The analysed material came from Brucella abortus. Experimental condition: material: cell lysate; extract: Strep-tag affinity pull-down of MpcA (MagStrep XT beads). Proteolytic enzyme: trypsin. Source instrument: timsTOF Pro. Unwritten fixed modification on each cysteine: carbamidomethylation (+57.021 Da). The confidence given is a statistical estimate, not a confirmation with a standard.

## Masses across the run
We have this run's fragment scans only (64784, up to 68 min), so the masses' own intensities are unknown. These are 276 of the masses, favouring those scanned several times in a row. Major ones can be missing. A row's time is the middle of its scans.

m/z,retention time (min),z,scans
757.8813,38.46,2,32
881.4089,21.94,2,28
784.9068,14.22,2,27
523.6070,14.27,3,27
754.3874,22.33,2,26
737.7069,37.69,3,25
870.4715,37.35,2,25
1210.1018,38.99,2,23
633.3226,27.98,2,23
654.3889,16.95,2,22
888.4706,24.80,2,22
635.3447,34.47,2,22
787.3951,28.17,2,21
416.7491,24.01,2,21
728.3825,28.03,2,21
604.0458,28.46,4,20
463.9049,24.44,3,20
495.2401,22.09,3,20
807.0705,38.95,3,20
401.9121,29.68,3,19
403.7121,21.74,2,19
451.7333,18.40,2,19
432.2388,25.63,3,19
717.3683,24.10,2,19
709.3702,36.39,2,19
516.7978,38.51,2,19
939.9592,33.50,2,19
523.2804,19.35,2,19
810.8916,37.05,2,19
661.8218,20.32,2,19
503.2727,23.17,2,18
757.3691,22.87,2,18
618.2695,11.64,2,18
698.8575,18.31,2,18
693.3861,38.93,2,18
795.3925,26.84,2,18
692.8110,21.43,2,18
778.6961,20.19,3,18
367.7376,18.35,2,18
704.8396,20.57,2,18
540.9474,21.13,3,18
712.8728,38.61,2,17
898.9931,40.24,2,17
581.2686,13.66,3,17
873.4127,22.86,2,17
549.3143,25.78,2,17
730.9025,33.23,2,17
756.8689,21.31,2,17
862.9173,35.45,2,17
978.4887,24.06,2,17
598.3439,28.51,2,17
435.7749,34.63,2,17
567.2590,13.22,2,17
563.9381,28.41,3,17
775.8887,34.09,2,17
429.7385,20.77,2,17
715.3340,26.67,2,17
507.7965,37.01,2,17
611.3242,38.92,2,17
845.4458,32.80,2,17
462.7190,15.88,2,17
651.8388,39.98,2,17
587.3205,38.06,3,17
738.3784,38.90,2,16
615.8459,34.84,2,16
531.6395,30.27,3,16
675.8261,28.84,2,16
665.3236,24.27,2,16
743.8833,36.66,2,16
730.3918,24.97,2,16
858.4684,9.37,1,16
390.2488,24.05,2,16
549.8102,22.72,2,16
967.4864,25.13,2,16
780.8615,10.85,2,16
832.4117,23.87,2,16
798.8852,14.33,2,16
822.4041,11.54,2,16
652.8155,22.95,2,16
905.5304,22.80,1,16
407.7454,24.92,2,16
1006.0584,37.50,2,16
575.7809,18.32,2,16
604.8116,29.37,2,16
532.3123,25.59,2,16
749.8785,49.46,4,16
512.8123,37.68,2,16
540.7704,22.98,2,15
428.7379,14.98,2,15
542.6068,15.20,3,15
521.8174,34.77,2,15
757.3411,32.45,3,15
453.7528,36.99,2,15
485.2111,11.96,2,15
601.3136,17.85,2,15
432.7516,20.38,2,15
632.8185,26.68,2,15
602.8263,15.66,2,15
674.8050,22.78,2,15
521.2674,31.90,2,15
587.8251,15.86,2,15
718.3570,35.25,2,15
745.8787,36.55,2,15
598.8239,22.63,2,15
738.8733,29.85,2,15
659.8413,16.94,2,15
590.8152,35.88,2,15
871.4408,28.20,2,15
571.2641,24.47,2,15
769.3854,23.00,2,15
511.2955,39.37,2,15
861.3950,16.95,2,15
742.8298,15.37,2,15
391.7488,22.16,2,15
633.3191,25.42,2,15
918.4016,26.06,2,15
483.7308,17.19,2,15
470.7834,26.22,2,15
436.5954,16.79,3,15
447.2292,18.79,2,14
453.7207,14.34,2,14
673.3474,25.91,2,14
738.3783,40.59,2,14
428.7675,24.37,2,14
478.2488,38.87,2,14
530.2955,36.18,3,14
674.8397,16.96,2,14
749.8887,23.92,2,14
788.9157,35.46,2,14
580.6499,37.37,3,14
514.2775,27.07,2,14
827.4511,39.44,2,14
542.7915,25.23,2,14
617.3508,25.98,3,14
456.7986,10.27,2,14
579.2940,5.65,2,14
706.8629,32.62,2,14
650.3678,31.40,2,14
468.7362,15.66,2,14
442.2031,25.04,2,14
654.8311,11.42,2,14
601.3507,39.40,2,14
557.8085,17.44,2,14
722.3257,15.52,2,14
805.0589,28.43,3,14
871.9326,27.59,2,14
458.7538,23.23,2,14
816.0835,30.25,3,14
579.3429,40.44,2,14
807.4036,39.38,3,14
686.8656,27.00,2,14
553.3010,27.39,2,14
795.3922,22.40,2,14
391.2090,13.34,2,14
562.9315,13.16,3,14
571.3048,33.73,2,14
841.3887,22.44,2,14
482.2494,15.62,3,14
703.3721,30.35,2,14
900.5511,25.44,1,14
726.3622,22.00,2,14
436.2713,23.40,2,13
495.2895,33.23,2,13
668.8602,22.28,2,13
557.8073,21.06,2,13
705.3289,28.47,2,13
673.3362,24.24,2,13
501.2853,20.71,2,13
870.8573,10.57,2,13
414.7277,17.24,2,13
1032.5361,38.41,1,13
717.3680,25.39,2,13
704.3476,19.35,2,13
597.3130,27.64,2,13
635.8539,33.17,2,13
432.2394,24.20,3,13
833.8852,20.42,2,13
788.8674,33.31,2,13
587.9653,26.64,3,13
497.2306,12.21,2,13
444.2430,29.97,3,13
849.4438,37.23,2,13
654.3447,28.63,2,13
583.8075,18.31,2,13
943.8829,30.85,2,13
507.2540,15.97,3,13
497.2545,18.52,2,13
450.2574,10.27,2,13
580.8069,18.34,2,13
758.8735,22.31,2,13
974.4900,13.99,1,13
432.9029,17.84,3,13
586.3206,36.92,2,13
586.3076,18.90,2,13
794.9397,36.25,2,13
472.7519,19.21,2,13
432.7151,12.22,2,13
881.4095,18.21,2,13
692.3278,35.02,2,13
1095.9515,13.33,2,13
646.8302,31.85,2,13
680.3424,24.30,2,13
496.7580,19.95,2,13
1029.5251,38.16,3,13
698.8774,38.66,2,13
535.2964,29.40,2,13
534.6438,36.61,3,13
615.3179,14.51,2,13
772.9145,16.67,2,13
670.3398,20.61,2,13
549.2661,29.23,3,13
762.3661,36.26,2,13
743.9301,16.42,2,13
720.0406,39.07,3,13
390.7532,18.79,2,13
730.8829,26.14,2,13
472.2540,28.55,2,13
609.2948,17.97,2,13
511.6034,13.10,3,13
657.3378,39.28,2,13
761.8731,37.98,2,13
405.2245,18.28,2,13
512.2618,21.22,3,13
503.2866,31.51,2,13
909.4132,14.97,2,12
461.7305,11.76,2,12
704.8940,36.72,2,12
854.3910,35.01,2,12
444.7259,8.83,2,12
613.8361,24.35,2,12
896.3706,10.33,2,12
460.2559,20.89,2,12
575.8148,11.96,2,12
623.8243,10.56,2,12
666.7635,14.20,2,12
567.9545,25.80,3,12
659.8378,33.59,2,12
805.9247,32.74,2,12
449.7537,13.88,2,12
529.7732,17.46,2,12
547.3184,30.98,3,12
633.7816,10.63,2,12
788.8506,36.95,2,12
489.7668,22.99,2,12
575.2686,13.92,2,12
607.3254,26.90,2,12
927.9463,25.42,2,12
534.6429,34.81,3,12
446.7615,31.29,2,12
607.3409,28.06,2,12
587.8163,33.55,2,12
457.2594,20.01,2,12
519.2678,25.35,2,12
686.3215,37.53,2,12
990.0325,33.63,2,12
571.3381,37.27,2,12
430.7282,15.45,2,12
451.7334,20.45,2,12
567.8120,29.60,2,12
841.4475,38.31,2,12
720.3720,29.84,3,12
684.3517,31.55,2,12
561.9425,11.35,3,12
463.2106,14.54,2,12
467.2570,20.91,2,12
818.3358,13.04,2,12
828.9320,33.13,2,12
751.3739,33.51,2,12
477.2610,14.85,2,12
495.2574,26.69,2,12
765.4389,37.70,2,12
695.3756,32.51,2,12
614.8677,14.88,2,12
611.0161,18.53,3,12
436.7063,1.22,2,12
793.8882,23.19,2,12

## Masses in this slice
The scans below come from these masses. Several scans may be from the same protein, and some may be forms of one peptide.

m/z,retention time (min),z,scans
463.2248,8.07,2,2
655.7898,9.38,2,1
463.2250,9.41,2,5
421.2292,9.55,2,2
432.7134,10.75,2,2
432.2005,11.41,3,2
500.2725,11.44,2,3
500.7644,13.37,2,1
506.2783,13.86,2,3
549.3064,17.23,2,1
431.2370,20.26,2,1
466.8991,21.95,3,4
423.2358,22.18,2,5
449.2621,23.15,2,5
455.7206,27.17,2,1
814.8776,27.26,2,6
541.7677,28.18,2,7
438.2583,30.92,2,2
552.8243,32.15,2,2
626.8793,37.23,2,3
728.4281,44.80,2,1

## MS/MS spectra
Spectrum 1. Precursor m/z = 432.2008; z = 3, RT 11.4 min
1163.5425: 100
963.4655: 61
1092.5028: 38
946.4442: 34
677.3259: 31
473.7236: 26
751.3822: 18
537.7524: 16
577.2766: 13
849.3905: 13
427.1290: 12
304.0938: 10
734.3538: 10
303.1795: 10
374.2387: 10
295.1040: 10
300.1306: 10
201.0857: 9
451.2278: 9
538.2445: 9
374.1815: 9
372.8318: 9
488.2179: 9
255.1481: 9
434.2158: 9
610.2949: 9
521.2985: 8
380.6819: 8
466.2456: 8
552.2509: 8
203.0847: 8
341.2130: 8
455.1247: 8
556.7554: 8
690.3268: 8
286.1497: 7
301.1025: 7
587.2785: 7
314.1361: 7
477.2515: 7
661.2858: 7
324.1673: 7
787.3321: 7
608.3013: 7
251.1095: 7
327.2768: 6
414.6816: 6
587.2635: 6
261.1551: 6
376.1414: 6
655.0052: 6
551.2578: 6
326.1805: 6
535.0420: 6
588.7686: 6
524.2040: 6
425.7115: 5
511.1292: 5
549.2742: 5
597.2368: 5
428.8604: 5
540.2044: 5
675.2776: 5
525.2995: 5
Assignment: MAEPDREYQR [0.99]
From: D-galactose 1-dehydrogenase, hypothetical (BruAb2_0292, Q579F8)
Fragment matches: internal AE 201.0857, b2 203.0847, y2-NH3 286.1497, y2 303.1795, y3 466.2456, y7-NH3^2+ 473.7236, y8-H2O^2+ 537.7524, y8-NH3^2+ 538.2445, y4-H2O 577.2766, y5-NH3 734.3538, y5 751.3822, y6-NH3 849.3905, y7-NH3 946.4442, y7 963.4655, y8 1092.5028, y9 1163.5425

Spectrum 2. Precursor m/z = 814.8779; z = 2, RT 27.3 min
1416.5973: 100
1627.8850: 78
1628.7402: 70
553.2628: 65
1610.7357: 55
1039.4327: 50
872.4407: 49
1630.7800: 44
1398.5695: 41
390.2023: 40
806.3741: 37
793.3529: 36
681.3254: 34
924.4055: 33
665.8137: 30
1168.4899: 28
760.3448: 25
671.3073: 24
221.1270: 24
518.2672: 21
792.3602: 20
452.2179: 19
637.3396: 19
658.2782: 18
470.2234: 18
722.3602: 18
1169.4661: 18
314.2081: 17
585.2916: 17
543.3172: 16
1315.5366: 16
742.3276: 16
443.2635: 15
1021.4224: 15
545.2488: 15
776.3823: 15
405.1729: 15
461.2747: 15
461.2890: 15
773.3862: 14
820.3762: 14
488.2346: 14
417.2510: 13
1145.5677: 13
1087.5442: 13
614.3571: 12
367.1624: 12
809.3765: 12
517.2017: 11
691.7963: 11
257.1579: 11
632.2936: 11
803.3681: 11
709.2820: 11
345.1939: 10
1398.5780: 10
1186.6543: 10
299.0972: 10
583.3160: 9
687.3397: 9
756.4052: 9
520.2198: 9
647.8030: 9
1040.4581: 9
Assignment: LVTFEDDQGAYDQK [0.99]
From: Argininosuccinate synthase (argG, Q57FU2)
Fragment matches: b3 314.2081, y3 390.2023, b4-H2O 443.2635, b4 461.2747, y9^2+ 520.2198, y4 553.2628, y11^2+ 658.2782, y6 681.3254, b6-H2O 687.3397, y7-NH3 792.3602, precursor-NH3^2+ 806.3741, y7 809.3765, b7 820.3762, y8 924.4055, y9-H2O 1021.4224, y9 1039.4327, y10 1168.4899, y11 1315.5366, y12-H2O 1398.5780, y12 1416.5973, precursor 1628.7402

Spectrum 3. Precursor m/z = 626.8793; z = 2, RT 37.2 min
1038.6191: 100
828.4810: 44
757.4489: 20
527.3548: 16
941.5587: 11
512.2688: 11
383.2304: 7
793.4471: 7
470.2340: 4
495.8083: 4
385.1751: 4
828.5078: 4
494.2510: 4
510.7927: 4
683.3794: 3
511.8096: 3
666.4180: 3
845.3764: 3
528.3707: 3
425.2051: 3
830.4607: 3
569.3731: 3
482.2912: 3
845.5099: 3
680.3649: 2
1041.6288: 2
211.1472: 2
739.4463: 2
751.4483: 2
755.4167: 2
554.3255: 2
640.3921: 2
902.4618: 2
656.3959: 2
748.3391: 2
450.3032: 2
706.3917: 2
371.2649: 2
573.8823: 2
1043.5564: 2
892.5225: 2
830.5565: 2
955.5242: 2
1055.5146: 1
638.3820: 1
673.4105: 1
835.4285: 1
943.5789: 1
Assignment: TLPLATEPALVK [0.99]
From: DUF2195 domain-containing protein (BruAb2_0158, Q579T2)
Fragment matches: internal PLAT 383.2304, internal PLATE 512.2688, y5 527.3548, y6-H2O 638.3820, y6 656.3959, y7 757.4489, y8 828.4810, y9 941.5587, y10 1038.6191

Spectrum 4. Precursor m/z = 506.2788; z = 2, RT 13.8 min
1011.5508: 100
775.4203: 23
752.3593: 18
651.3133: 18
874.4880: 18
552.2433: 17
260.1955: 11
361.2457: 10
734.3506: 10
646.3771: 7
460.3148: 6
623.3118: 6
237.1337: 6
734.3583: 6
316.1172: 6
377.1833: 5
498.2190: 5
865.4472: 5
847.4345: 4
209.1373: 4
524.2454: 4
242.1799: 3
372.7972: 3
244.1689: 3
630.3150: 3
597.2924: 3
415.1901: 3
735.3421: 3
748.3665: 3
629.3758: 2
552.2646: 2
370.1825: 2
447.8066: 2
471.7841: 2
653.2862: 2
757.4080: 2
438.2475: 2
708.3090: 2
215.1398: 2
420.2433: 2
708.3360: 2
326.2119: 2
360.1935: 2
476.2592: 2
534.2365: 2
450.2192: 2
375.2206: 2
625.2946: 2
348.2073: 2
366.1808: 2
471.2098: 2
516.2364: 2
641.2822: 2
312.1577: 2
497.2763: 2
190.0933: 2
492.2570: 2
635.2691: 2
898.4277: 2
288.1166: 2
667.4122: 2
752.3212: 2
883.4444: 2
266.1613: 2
Assignment: HVEGEVTLK [0.99]
From: Argininosuccinate synthase (argG, Q57FU2)
Fragment matches: a2 209.1373, internal TL 215.1398, b2 237.1337, y2 260.1955, internal EGE 316.1172, y3 361.2457, b3 366.1808, y4 460.3148, precursor-H2O^2+ 497.2763, a5 524.2454, b5-H2O 534.2365, b5 552.2433, y6 646.3771, b6 651.3133, b7-H2O 734.3506, b7 752.3593, y7-H2O 757.4080, y7 775.4203, b8-H2O 847.4345, b8 865.4472, y8 874.4880, precursor 1011.5508

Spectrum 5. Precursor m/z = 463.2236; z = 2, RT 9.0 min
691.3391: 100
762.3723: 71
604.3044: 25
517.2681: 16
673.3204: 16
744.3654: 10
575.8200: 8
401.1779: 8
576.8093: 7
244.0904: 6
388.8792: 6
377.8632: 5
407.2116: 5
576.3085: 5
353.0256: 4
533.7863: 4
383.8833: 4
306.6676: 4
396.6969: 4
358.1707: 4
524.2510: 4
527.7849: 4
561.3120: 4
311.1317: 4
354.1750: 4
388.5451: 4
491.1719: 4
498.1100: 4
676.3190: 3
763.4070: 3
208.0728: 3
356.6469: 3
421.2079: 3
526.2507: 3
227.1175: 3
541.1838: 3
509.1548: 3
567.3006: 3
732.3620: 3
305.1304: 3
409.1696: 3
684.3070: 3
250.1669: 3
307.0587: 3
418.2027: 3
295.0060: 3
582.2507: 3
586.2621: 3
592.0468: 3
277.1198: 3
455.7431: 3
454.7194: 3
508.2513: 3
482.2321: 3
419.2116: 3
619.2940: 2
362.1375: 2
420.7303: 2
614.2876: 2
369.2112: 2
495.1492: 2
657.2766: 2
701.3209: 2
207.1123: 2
Assignment: YASSVNER [0.99]
From: DUF2195 domain-containing protein (BruAb2_0158, Q579T2)
Fragment matches: a2 207.1123, internal NE 244.0904, y3-NH3 401.1779, b4 409.1696, y3 418.2027, y4 517.2681, y5 604.3044, y6-H2O 673.3204, y6 691.3391, y7-H2O 744.3654, y7 762.3723

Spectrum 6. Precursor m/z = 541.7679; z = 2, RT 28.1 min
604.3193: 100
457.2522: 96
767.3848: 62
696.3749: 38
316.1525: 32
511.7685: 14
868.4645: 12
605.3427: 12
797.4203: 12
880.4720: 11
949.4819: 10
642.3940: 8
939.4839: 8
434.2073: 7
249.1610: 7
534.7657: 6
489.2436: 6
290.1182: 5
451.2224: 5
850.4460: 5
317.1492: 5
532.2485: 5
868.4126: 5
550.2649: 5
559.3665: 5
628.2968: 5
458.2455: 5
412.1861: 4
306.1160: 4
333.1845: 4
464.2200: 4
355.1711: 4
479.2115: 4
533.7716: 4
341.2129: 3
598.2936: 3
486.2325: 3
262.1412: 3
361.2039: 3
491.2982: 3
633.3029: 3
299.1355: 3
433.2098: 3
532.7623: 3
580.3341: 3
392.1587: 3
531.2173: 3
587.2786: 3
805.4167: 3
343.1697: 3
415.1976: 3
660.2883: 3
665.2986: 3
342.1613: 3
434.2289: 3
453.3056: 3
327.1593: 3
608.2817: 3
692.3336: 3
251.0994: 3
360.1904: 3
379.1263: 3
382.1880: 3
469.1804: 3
Assignment: SDLYFPANR [0.99]
From: D-galactose 1-dehydrogenase, hypothetical (BruAb2_0292, Q579F8)
Fragment matches: b3 316.1525, y3-NH3 343.1697, a4 451.2224, y4 457.2522, b4 479.2115, y8-H2O^2+ 489.2436, precursor-H2O^2+ 532.7623, y5 604.3193, b5-H2O 608.2817, y6 767.3848, y7 880.4720

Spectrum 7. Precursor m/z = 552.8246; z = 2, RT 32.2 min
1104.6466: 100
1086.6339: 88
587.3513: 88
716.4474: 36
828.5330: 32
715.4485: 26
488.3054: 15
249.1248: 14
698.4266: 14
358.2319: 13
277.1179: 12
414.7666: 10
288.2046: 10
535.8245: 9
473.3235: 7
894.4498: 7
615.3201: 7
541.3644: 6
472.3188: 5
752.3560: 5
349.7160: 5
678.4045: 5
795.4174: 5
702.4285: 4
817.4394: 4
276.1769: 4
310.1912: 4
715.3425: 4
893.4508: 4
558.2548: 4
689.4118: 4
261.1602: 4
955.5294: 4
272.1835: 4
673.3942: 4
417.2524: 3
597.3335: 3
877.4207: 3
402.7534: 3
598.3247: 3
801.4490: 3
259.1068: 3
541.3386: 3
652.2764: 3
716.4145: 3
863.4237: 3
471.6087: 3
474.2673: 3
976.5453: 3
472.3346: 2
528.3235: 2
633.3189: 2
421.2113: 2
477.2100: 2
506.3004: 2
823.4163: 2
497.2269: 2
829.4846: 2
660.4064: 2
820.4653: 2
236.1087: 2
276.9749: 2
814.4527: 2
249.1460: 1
Assignment: EFLKDALIR [0.99]
From: D-galactose 1-dehydrogenase, hypothetical (BruAb2_0292, Q579F8)
Fragment matches: a2 249.1248, b2-H2O 259.1068, internal FL 261.1602, b2 277.1179, y2 288.2046, y6-NH3^2+ 349.7160, y6^2+ 358.2319, y7^2+ 414.7666, y4 472.3188, y8^2+ 488.3054, y5 587.3513, b5-H2O 615.3201, b5 633.3189, y6-NH3 698.4266, y6 715.4485, b7 817.4394, y7 828.5330, precursor 1104.6466

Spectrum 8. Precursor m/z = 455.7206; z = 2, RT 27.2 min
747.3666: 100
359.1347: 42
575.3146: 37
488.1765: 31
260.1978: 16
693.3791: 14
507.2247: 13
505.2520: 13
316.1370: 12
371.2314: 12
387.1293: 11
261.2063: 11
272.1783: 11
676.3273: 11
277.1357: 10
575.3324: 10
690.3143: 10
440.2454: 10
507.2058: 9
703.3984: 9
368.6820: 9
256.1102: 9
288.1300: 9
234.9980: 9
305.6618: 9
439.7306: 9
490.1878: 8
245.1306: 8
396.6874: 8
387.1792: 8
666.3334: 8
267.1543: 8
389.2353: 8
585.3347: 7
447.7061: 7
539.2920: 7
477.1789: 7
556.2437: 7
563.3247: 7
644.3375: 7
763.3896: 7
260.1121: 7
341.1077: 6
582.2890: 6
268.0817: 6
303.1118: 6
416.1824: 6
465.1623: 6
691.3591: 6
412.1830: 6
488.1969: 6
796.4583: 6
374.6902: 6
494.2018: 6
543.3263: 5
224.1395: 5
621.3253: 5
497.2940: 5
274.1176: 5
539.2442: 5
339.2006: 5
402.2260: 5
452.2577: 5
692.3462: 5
Assignment: YGDWEIK [0.95]
From: DUF1674 domain-containing protein (BruAb1_1792, Q57B75)
Fragment matches: y2 260.1978, internal GDW 359.1347, y3-H2O 371.2314, y3 389.2353, internal GDWE 488.1765, y4 575.3146, y6 747.3666

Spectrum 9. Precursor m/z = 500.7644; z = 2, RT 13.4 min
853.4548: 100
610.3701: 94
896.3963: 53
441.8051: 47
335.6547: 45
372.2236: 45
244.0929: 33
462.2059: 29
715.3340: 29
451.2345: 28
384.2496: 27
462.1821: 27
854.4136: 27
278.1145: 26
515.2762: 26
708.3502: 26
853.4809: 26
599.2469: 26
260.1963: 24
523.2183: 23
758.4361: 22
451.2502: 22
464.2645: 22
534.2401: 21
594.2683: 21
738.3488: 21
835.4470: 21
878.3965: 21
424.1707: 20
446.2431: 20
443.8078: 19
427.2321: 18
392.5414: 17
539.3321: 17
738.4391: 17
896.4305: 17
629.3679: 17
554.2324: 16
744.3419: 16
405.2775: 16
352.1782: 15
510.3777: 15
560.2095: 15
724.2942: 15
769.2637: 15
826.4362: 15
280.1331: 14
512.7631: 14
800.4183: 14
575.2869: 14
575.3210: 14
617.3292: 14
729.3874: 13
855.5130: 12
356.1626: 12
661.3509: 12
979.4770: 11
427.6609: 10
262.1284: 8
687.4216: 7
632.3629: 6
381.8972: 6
Assignment: FN(+0.98)QAHAALK [0.98]
From: D-galactose 1-dehydrogenase, hypothetical (BruAb2_0292, Q579F8)
Fragment matches: y2 260.1963, b6^2+ 335.6547, y8^2+ 427.2321, b4 462.2059, y5 539.3321, b5 599.2469, y6 610.3701, b7-NH3 724.2942, y7 738.4391, y8 853.4548, b8 854.4136

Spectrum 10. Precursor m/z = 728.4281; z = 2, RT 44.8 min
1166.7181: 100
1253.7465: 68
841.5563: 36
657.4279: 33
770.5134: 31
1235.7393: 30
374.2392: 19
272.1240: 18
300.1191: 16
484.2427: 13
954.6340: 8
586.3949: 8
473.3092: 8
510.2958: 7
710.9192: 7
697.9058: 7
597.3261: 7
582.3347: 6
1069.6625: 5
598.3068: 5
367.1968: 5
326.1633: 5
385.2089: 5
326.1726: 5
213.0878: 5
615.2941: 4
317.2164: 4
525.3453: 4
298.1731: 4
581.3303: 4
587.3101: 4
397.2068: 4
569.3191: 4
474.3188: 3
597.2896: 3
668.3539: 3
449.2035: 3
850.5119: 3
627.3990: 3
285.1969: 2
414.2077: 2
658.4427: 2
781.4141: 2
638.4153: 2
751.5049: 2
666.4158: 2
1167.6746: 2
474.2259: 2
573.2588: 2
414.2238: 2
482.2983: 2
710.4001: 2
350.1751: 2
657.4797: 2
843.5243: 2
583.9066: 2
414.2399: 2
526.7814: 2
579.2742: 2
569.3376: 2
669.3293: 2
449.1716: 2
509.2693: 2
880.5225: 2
Assignment: TTSPDIALAIVGLGK [0.99]
From: D-galactose 1-dehydrogenase, hypothetical (BruAb2_0292, Q579F8)
Fragment matches: internal PD 213.0878, b3-H2O 272.1240, internal SPD 300.1191, y3 317.2164, internal PDI 326.1726, y4 374.2392, internal PDIA 397.2068, y5 473.3092, internal PDIAL 510.2958, internal PDIALA 581.3303, y6 586.3949, b6-H2O 597.2896, b6 615.2941, y7 657.4279, y8 770.5134, b8-H2O 781.4141, y9 841.5563, y10 954.6340, y11 1069.6625, y12 1166.7181, y13-H2O 1235.7393, y13 1253.7465

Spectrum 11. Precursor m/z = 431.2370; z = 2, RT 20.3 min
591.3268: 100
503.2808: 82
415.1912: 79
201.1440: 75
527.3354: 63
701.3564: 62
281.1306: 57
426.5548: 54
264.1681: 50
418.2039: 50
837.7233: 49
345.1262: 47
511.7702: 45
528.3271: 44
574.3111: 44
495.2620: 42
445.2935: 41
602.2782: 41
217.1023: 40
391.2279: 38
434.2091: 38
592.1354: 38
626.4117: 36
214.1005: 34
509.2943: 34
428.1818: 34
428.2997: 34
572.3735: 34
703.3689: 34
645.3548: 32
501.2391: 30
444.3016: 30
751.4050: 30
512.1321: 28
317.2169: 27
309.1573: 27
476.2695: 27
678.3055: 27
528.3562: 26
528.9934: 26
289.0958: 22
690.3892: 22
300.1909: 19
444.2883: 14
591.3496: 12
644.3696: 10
Assignment: GNVM(+15.99)VIGR [0.90]
From: Argininosuccinate synthase (argG, Q57FU2)
Fragment matches: y4 444.2883, y5-NH3 574.3111, y5 591.3268, y6 690.3892

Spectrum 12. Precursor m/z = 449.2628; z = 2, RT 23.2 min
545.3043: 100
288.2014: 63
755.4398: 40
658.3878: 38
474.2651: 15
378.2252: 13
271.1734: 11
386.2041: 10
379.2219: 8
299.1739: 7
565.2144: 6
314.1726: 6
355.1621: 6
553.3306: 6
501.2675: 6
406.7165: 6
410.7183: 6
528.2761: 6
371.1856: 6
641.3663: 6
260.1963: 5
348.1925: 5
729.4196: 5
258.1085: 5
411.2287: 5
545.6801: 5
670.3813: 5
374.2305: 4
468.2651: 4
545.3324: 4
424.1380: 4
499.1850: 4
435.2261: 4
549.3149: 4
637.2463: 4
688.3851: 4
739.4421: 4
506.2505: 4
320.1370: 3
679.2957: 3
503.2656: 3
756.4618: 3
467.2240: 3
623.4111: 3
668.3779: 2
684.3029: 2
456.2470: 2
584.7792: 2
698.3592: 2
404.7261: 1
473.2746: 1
Assignment: AAPIAADLR [0.99]
From: D-galactose 1-dehydrogenase, hypothetical (BruAb2_0292, Q579F8)
Fragment matches: internal AAD 258.1085, y2-NH3 271.1734, y2 288.2014, y7^2+ 378.2252, y3-NH3 386.2041, y4 474.2651, y5-NH3 528.2761, y5 545.3043, y6-NH3 641.3663, y6 658.3878, y7 755.4398

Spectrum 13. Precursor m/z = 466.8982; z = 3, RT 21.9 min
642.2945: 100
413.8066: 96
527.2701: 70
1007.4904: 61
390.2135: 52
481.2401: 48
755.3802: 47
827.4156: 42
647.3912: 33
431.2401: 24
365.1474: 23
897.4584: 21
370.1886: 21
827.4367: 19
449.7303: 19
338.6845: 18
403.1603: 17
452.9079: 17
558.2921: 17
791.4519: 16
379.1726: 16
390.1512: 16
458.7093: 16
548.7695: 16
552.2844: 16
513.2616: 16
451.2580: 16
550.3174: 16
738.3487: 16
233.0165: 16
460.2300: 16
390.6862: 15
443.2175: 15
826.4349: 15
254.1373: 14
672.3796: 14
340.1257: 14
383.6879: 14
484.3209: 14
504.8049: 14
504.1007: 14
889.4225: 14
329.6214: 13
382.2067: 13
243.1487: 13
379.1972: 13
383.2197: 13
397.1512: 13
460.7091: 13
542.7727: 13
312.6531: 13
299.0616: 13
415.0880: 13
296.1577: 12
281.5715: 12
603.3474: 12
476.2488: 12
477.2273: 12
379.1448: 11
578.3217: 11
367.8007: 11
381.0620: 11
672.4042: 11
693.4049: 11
Assignment: EMLQAAIDHSQR [0.99]
From: Argininosuccinate synthase (argG, Q57FU2)
Fragment matches: internal DHS 340.1257, y3 390.2135, y9^2+ 513.2616, y4 527.2701, y5 642.2945, y6-NH3 738.3487, y6 755.3802, y8 897.4584

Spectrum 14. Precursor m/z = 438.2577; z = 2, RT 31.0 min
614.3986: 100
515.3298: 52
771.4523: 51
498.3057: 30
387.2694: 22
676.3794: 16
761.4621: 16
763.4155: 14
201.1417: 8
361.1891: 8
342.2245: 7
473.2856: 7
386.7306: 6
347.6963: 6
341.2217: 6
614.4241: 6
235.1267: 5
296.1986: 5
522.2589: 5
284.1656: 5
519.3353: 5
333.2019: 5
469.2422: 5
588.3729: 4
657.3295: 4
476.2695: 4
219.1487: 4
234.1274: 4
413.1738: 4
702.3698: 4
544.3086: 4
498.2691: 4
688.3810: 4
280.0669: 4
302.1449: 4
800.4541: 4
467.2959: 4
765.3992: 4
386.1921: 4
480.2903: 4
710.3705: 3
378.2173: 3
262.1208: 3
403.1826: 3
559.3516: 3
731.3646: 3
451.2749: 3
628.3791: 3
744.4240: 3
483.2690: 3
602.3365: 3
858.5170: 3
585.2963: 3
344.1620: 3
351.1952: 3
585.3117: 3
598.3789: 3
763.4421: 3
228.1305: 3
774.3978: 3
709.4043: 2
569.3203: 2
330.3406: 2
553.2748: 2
Assignment: NFVQLVR [0.99]
From: D-galactose 1-dehydrogenase, hypothetical (BruAb2_0292, Q579F8)
Fragment matches: a2 234.1274, b2 262.1208, b3-NH3 344.1620, b3 361.1891, y3 387.2694, y4-NH3 498.3057, y4 515.3298, b5-NH3 585.2963, b5 602.3365, y5 614.3986, y6 761.4621

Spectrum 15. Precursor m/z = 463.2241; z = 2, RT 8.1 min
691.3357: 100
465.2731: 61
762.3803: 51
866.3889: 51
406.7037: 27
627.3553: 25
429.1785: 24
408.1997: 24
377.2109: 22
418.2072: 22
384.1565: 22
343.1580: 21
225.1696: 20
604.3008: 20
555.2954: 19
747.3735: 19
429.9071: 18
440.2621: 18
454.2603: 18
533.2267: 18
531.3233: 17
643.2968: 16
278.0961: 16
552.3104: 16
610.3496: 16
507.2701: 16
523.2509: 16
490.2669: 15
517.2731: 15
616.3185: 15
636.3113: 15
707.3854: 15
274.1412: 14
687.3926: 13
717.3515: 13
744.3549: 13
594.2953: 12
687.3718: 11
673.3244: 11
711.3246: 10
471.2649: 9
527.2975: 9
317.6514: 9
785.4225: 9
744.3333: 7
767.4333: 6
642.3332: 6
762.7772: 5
Same precursor as scan 5. Recurring here: that scan's y3, y4, y5, y6 and y7.
Assignment: YASSVNER [0.99]
From: DUF2195 domain-containing protein (BruAb2_0158, Q579T2)
Fragment matches: internal SSV 274.1412, y3 418.2072, y4 517.2731, y5 604.3008, y6-H2O 673.3244, y6 691.3357, y7-H2O 744.3549, y7 762.3803

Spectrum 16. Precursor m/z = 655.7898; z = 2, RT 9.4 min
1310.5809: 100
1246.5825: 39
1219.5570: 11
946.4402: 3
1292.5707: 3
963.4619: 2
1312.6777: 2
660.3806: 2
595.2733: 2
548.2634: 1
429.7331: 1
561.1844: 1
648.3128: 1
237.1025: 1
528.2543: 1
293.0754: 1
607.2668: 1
Assignment: M(+15.99)AEPDREYQR [0.60]
From: D-galactose 1-dehydrogenase, hypothetical (BruAb2_0292, Q579F8), if the peptide is right
Fragment matches: y4 595.2733, y7-NH3 946.4402, y7 963.4619, precursor 1310.5809

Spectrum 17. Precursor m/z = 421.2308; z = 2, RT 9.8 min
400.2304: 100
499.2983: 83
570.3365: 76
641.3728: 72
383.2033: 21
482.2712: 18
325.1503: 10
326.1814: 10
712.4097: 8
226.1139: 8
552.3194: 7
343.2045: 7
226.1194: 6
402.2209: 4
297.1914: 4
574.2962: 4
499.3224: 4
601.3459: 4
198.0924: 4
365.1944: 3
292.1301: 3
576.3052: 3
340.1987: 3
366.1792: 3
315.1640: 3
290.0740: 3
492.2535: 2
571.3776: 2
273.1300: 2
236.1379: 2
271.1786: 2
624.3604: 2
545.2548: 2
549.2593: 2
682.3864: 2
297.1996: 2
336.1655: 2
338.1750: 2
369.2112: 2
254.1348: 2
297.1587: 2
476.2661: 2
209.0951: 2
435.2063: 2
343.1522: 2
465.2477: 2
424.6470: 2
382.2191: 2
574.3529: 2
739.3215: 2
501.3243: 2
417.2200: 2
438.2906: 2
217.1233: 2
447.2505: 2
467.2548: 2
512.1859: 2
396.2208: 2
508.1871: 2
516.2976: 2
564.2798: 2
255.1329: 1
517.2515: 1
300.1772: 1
Assignment: EAAAVGPAR [0.99]
From: D-galactose 1-dehydrogenase, hypothetical (BruAb2_0292, Q579F8)
Fragment matches: internal GPA 226.1194, b4-H2O 325.1503, y3-NH3 326.1814, y3 343.2045, y4-H2O 382.2191, y4-NH3 383.2033, y4 400.2304, y5-NH3 482.2712, y5 499.2983, y6 570.3365, y7 641.3728, y8 712.4097

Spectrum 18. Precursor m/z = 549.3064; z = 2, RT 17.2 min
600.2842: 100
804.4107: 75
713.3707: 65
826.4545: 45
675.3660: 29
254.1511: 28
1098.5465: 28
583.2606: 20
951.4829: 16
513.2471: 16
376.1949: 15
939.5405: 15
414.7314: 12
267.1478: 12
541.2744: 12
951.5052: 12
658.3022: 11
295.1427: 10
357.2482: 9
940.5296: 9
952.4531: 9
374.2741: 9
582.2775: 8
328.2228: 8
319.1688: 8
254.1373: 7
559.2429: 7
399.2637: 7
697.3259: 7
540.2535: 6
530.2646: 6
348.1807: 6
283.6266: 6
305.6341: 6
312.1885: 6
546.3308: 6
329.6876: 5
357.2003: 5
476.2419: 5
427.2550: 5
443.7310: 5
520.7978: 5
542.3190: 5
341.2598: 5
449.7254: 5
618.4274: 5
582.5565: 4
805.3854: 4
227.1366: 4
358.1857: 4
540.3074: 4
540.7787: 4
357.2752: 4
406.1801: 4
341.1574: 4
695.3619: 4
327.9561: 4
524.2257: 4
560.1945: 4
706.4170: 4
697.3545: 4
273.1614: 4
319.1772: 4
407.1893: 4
Assignment: GTLLLSHGGSR [0.99]
From: D-galactose 1-dehydrogenase, hypothetical (BruAb2_0292, Q579F8)
Fragment matches: b3-H2O 254.1511, internal TLL 328.2228, y7-H2O^2+ 348.1807, y4-H2O 358.1857, y4 376.1949, y10^2+ 520.7978, precursor-H2O^2+ 540.3074, y6-H2O 582.2775, y6-NH3 583.2606, y6 600.2842, y7-H2O 695.3619, y7 713.3707, y8 826.4545, y9 939.5405
Probable second peptide in the scan: FFEEGDKVK, 2+, precursor 549.78. Ions: b2 295.1427, y3 374.2741, y6 675.3660, y7 804.4107, y8 951.4829

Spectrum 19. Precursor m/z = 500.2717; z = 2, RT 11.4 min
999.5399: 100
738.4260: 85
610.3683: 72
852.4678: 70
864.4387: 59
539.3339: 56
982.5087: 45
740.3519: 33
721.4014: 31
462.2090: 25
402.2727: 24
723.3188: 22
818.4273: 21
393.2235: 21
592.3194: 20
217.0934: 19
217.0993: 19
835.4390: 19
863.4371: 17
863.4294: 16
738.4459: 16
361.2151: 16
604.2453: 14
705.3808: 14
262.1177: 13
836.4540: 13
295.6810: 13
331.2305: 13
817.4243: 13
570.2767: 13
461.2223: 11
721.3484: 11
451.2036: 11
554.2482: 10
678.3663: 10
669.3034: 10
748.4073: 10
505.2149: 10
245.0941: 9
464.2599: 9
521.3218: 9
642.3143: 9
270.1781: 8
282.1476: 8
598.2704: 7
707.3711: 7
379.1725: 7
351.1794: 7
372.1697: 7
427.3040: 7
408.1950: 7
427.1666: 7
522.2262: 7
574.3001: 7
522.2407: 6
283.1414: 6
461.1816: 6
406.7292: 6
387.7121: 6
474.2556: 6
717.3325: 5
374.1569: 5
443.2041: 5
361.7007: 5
Relative to scan 9, the neutral mass is about 0.99 Da lighter. Shared peaks include that scan's y5, y6 and y7. Moved by the same mass: scan 9's b4 to 461.2223, b5 to 598.2704, y8 to 852.4678.
Assignment: FNQAHAALK [0.99]
From: D-galactose 1-dehydrogenase, hypothetical (BruAb2_0292, Q579F8)
Fragment matches: b2-NH3 245.0941, b2 262.1177, y3 331.2305, internal AHAA 351.1794, b3-H2O 372.1697, internal HAAL 393.2235, y4 402.2727, b4-H2O 443.2041, internal NQAH 451.2036, b4 461.2223, y5 539.3339, a5 570.2767, b5 598.2704, y6 610.3683, b6 669.3034, y7-NH3 721.4014, b7-NH3 723.3188, y7 738.4260, b7 740.3519, y8-NH3 835.4390, y8 852.4678, precursor 999.5399

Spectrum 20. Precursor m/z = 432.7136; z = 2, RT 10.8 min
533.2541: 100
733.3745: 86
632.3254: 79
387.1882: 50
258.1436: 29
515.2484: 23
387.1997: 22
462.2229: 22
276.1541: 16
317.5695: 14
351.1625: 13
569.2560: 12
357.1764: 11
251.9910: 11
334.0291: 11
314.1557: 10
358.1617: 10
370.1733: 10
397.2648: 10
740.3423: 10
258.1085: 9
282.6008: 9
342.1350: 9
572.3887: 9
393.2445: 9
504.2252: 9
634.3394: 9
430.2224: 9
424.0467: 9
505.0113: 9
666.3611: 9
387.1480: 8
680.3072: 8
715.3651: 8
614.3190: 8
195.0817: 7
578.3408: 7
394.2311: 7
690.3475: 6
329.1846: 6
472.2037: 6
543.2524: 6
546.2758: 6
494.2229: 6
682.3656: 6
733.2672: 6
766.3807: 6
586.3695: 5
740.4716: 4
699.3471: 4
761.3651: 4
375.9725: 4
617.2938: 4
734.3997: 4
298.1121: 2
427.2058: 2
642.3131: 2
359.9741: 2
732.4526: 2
Assignment: MTVAGEEK [0.99]
From: D-galactose 1-dehydrogenase, hypothetical (BruAb2_0292, Q579F8)
Fragment matches: internal AGE 258.1085, y2-H2O 258.1436, y2 276.1541, b3-H2O 314.1557, internal TVAG 329.1846, internal VAGE 357.1764, internal AGEE 387.1480, y3-H2O 387.1882, y4 462.2229, y5-H2O 515.2484, y5 533.2541, y6-H2O 614.3190, y6 632.3254, y7-H2O 715.3651, y7 733.3745

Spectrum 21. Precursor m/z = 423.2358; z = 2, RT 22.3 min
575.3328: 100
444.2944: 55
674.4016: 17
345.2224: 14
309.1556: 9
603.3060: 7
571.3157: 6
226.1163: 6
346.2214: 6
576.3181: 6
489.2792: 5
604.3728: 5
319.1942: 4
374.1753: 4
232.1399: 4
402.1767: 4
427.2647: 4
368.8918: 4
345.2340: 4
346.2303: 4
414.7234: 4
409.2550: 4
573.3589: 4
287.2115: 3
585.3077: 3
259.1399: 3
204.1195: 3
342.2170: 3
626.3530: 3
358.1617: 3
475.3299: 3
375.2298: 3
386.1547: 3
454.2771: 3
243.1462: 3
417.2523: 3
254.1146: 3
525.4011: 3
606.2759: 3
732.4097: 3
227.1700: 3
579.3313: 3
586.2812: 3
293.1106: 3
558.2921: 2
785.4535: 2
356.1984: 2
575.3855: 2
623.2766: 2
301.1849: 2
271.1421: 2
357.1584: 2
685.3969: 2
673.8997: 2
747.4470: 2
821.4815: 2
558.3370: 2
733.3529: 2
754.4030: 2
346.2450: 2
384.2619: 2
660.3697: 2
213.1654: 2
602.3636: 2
Relative to scan 11, the neutral mass is about 16.00 Da lighter. The peaks in common include that scan's y4. Moved by the same mass: scan 11's y5 to 575.3328, y6 to 674.4016.
Assignment: GNVMVIGR [0.99]
From: Argininosuccinate synthase (argG, Q57FU2)
Fragment matches: y2 232.1399, a3 243.1462, b3-NH3 254.1146, b3 271.1421, y3 345.2224, b4 402.1767, precursor-NH3^2+ 414.7234, y4-NH3 427.2647, y4 444.2944, y5 575.3328, y6 674.4016

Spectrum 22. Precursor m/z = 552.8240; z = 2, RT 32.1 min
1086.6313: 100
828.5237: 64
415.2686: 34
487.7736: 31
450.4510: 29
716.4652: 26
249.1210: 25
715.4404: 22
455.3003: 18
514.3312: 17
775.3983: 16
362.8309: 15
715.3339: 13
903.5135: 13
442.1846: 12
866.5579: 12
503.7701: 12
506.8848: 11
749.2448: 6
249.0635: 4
Assignment: EFLKDALIR [0.90]
From: D-galactose 1-dehydrogenase, hypothetical (BruAb2_0292, Q579F8)
Fragment matches: a2 249.1210, y4-NH3 455.3003, y6 715.4404, y7 828.5237

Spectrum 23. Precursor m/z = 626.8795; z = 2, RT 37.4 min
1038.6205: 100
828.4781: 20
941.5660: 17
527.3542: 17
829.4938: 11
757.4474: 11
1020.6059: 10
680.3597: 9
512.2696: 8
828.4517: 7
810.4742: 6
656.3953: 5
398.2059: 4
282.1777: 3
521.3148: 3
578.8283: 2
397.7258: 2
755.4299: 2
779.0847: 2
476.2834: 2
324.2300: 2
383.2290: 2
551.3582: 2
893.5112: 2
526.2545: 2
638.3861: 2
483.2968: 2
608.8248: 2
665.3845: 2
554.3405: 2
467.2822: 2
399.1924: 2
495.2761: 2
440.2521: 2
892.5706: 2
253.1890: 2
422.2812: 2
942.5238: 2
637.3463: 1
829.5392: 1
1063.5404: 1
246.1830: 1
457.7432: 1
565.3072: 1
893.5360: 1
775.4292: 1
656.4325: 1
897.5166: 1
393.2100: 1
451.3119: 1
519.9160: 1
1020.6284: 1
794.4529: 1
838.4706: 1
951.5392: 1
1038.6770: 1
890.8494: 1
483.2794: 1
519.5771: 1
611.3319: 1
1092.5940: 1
The same precursor as scan 3 and at about the same time. Recurring here: that scan's y5, y6, y7, y8, y9 and y10.
Assignment: TLPLATEPALVK [0.99]
From: DUF2195 domain-containing protein (BruAb2_0158, Q579T2)
Fragment matches: y2 246.1830, internal LPL 324.2300, internal PLAT 383.2290, internal PLATE 512.2696, y5 527.3542, y6-H2O 638.3861, y6 656.3953, y7 757.4474, y8-H2O 810.4742, y8 828.4781, y9 941.5660, y10-H2O 1020.6059, y10 1038.6205

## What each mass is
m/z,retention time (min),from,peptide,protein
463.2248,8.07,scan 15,YASSVNER,DUF2195 domain-containing protein (Q579T2)
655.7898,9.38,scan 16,M(+15.99)AEPDREYQR (uncertain),"D-galactose 1-dehydrogenase, hypothetical (Q579F8), if the peptide is right"
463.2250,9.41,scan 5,YASSVNER,DUF2195 domain-containing protein (Q579T2)
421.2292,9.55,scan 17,EAAAVGPAR,"D-galactose 1-dehydrogenase, hypothetical (Q579F8)"
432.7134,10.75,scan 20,MTVAGEEK,"D-galactose 1-dehydrogenase, hypothetical (Q579F8)"
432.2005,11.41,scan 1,MAEPDREYQR,"D-galactose 1-dehydrogenase, hypothetical (Q579F8)"
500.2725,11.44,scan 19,FNQAHAALK,"D-galactose 1-dehydrogenase, hypothetical (Q579F8)"
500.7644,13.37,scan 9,FN(+0.98)QAHAALK,"D-galactose 1-dehydrogenase, hypothetical (Q579F8)"
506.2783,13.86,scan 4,HVEGEVTLK,argG
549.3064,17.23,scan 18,GTLLLSHGGSR,"D-galactose 1-dehydrogenase, hypothetical (Q579F8)"
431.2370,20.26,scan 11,GNVM(+15.99)VIGR,argG
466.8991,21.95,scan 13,EMLQAAIDHSQR,argG
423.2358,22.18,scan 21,GNVMVIGR,argG
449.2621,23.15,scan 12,AAPIAADLR,"D-galactose 1-dehydrogenase, hypothetical (Q579F8)"
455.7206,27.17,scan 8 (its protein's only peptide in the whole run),YGDWEIK,DUF1674 domain-containing protein (Q57B75) (rests on one peptide)
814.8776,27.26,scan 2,LVTFEDDQGAYDQK,argG
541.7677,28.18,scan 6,SDLYFPANR,"D-galactose 1-dehydrogenase, hypothetical (Q579F8)"
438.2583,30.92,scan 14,NFVQLVR,"D-galactose 1-dehydrogenase, hypothetical (Q579F8)"
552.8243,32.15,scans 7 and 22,EFLKDALIR,"D-galactose 1-dehydrogenase, hypothetical (Q579F8)"
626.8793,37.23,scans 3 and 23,TLPLATEPALVK,DUF2195 domain-containing protein (Q579T2)
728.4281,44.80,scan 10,TTSPDIALAIVGLGK,"D-galactose 1-dehydrogenase, hypothetical (Q579F8)"

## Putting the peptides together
- Scans 1, 6, 7, 9, 10, 12, 14, 17, 18, 19, 20 and 22: 10 peptides of D-galactose 1-dehydrogenase, hypothetical (BruAb2_0292, Q579F8). These scans cover residues 2-16, 76-84, 124-141, 193-210, 242-270 and 274-280 of its 311 residues. Scan 16 may belong here too.
- Scans 2, 4, 11, 13 and 21: 4 peptides of Argininosuccinate synthase (argG, Q57FU2). These scans cover residues 329-349, 353-360 and 371-384 of its 406 residues.
- Scans 3, 5, 15 and 23: 2 peptides of DUF2195 domain-containing protein (BruAb2_0158, Q579T2). These scans cover residues 86-93 and 113-124 of its 138 residues.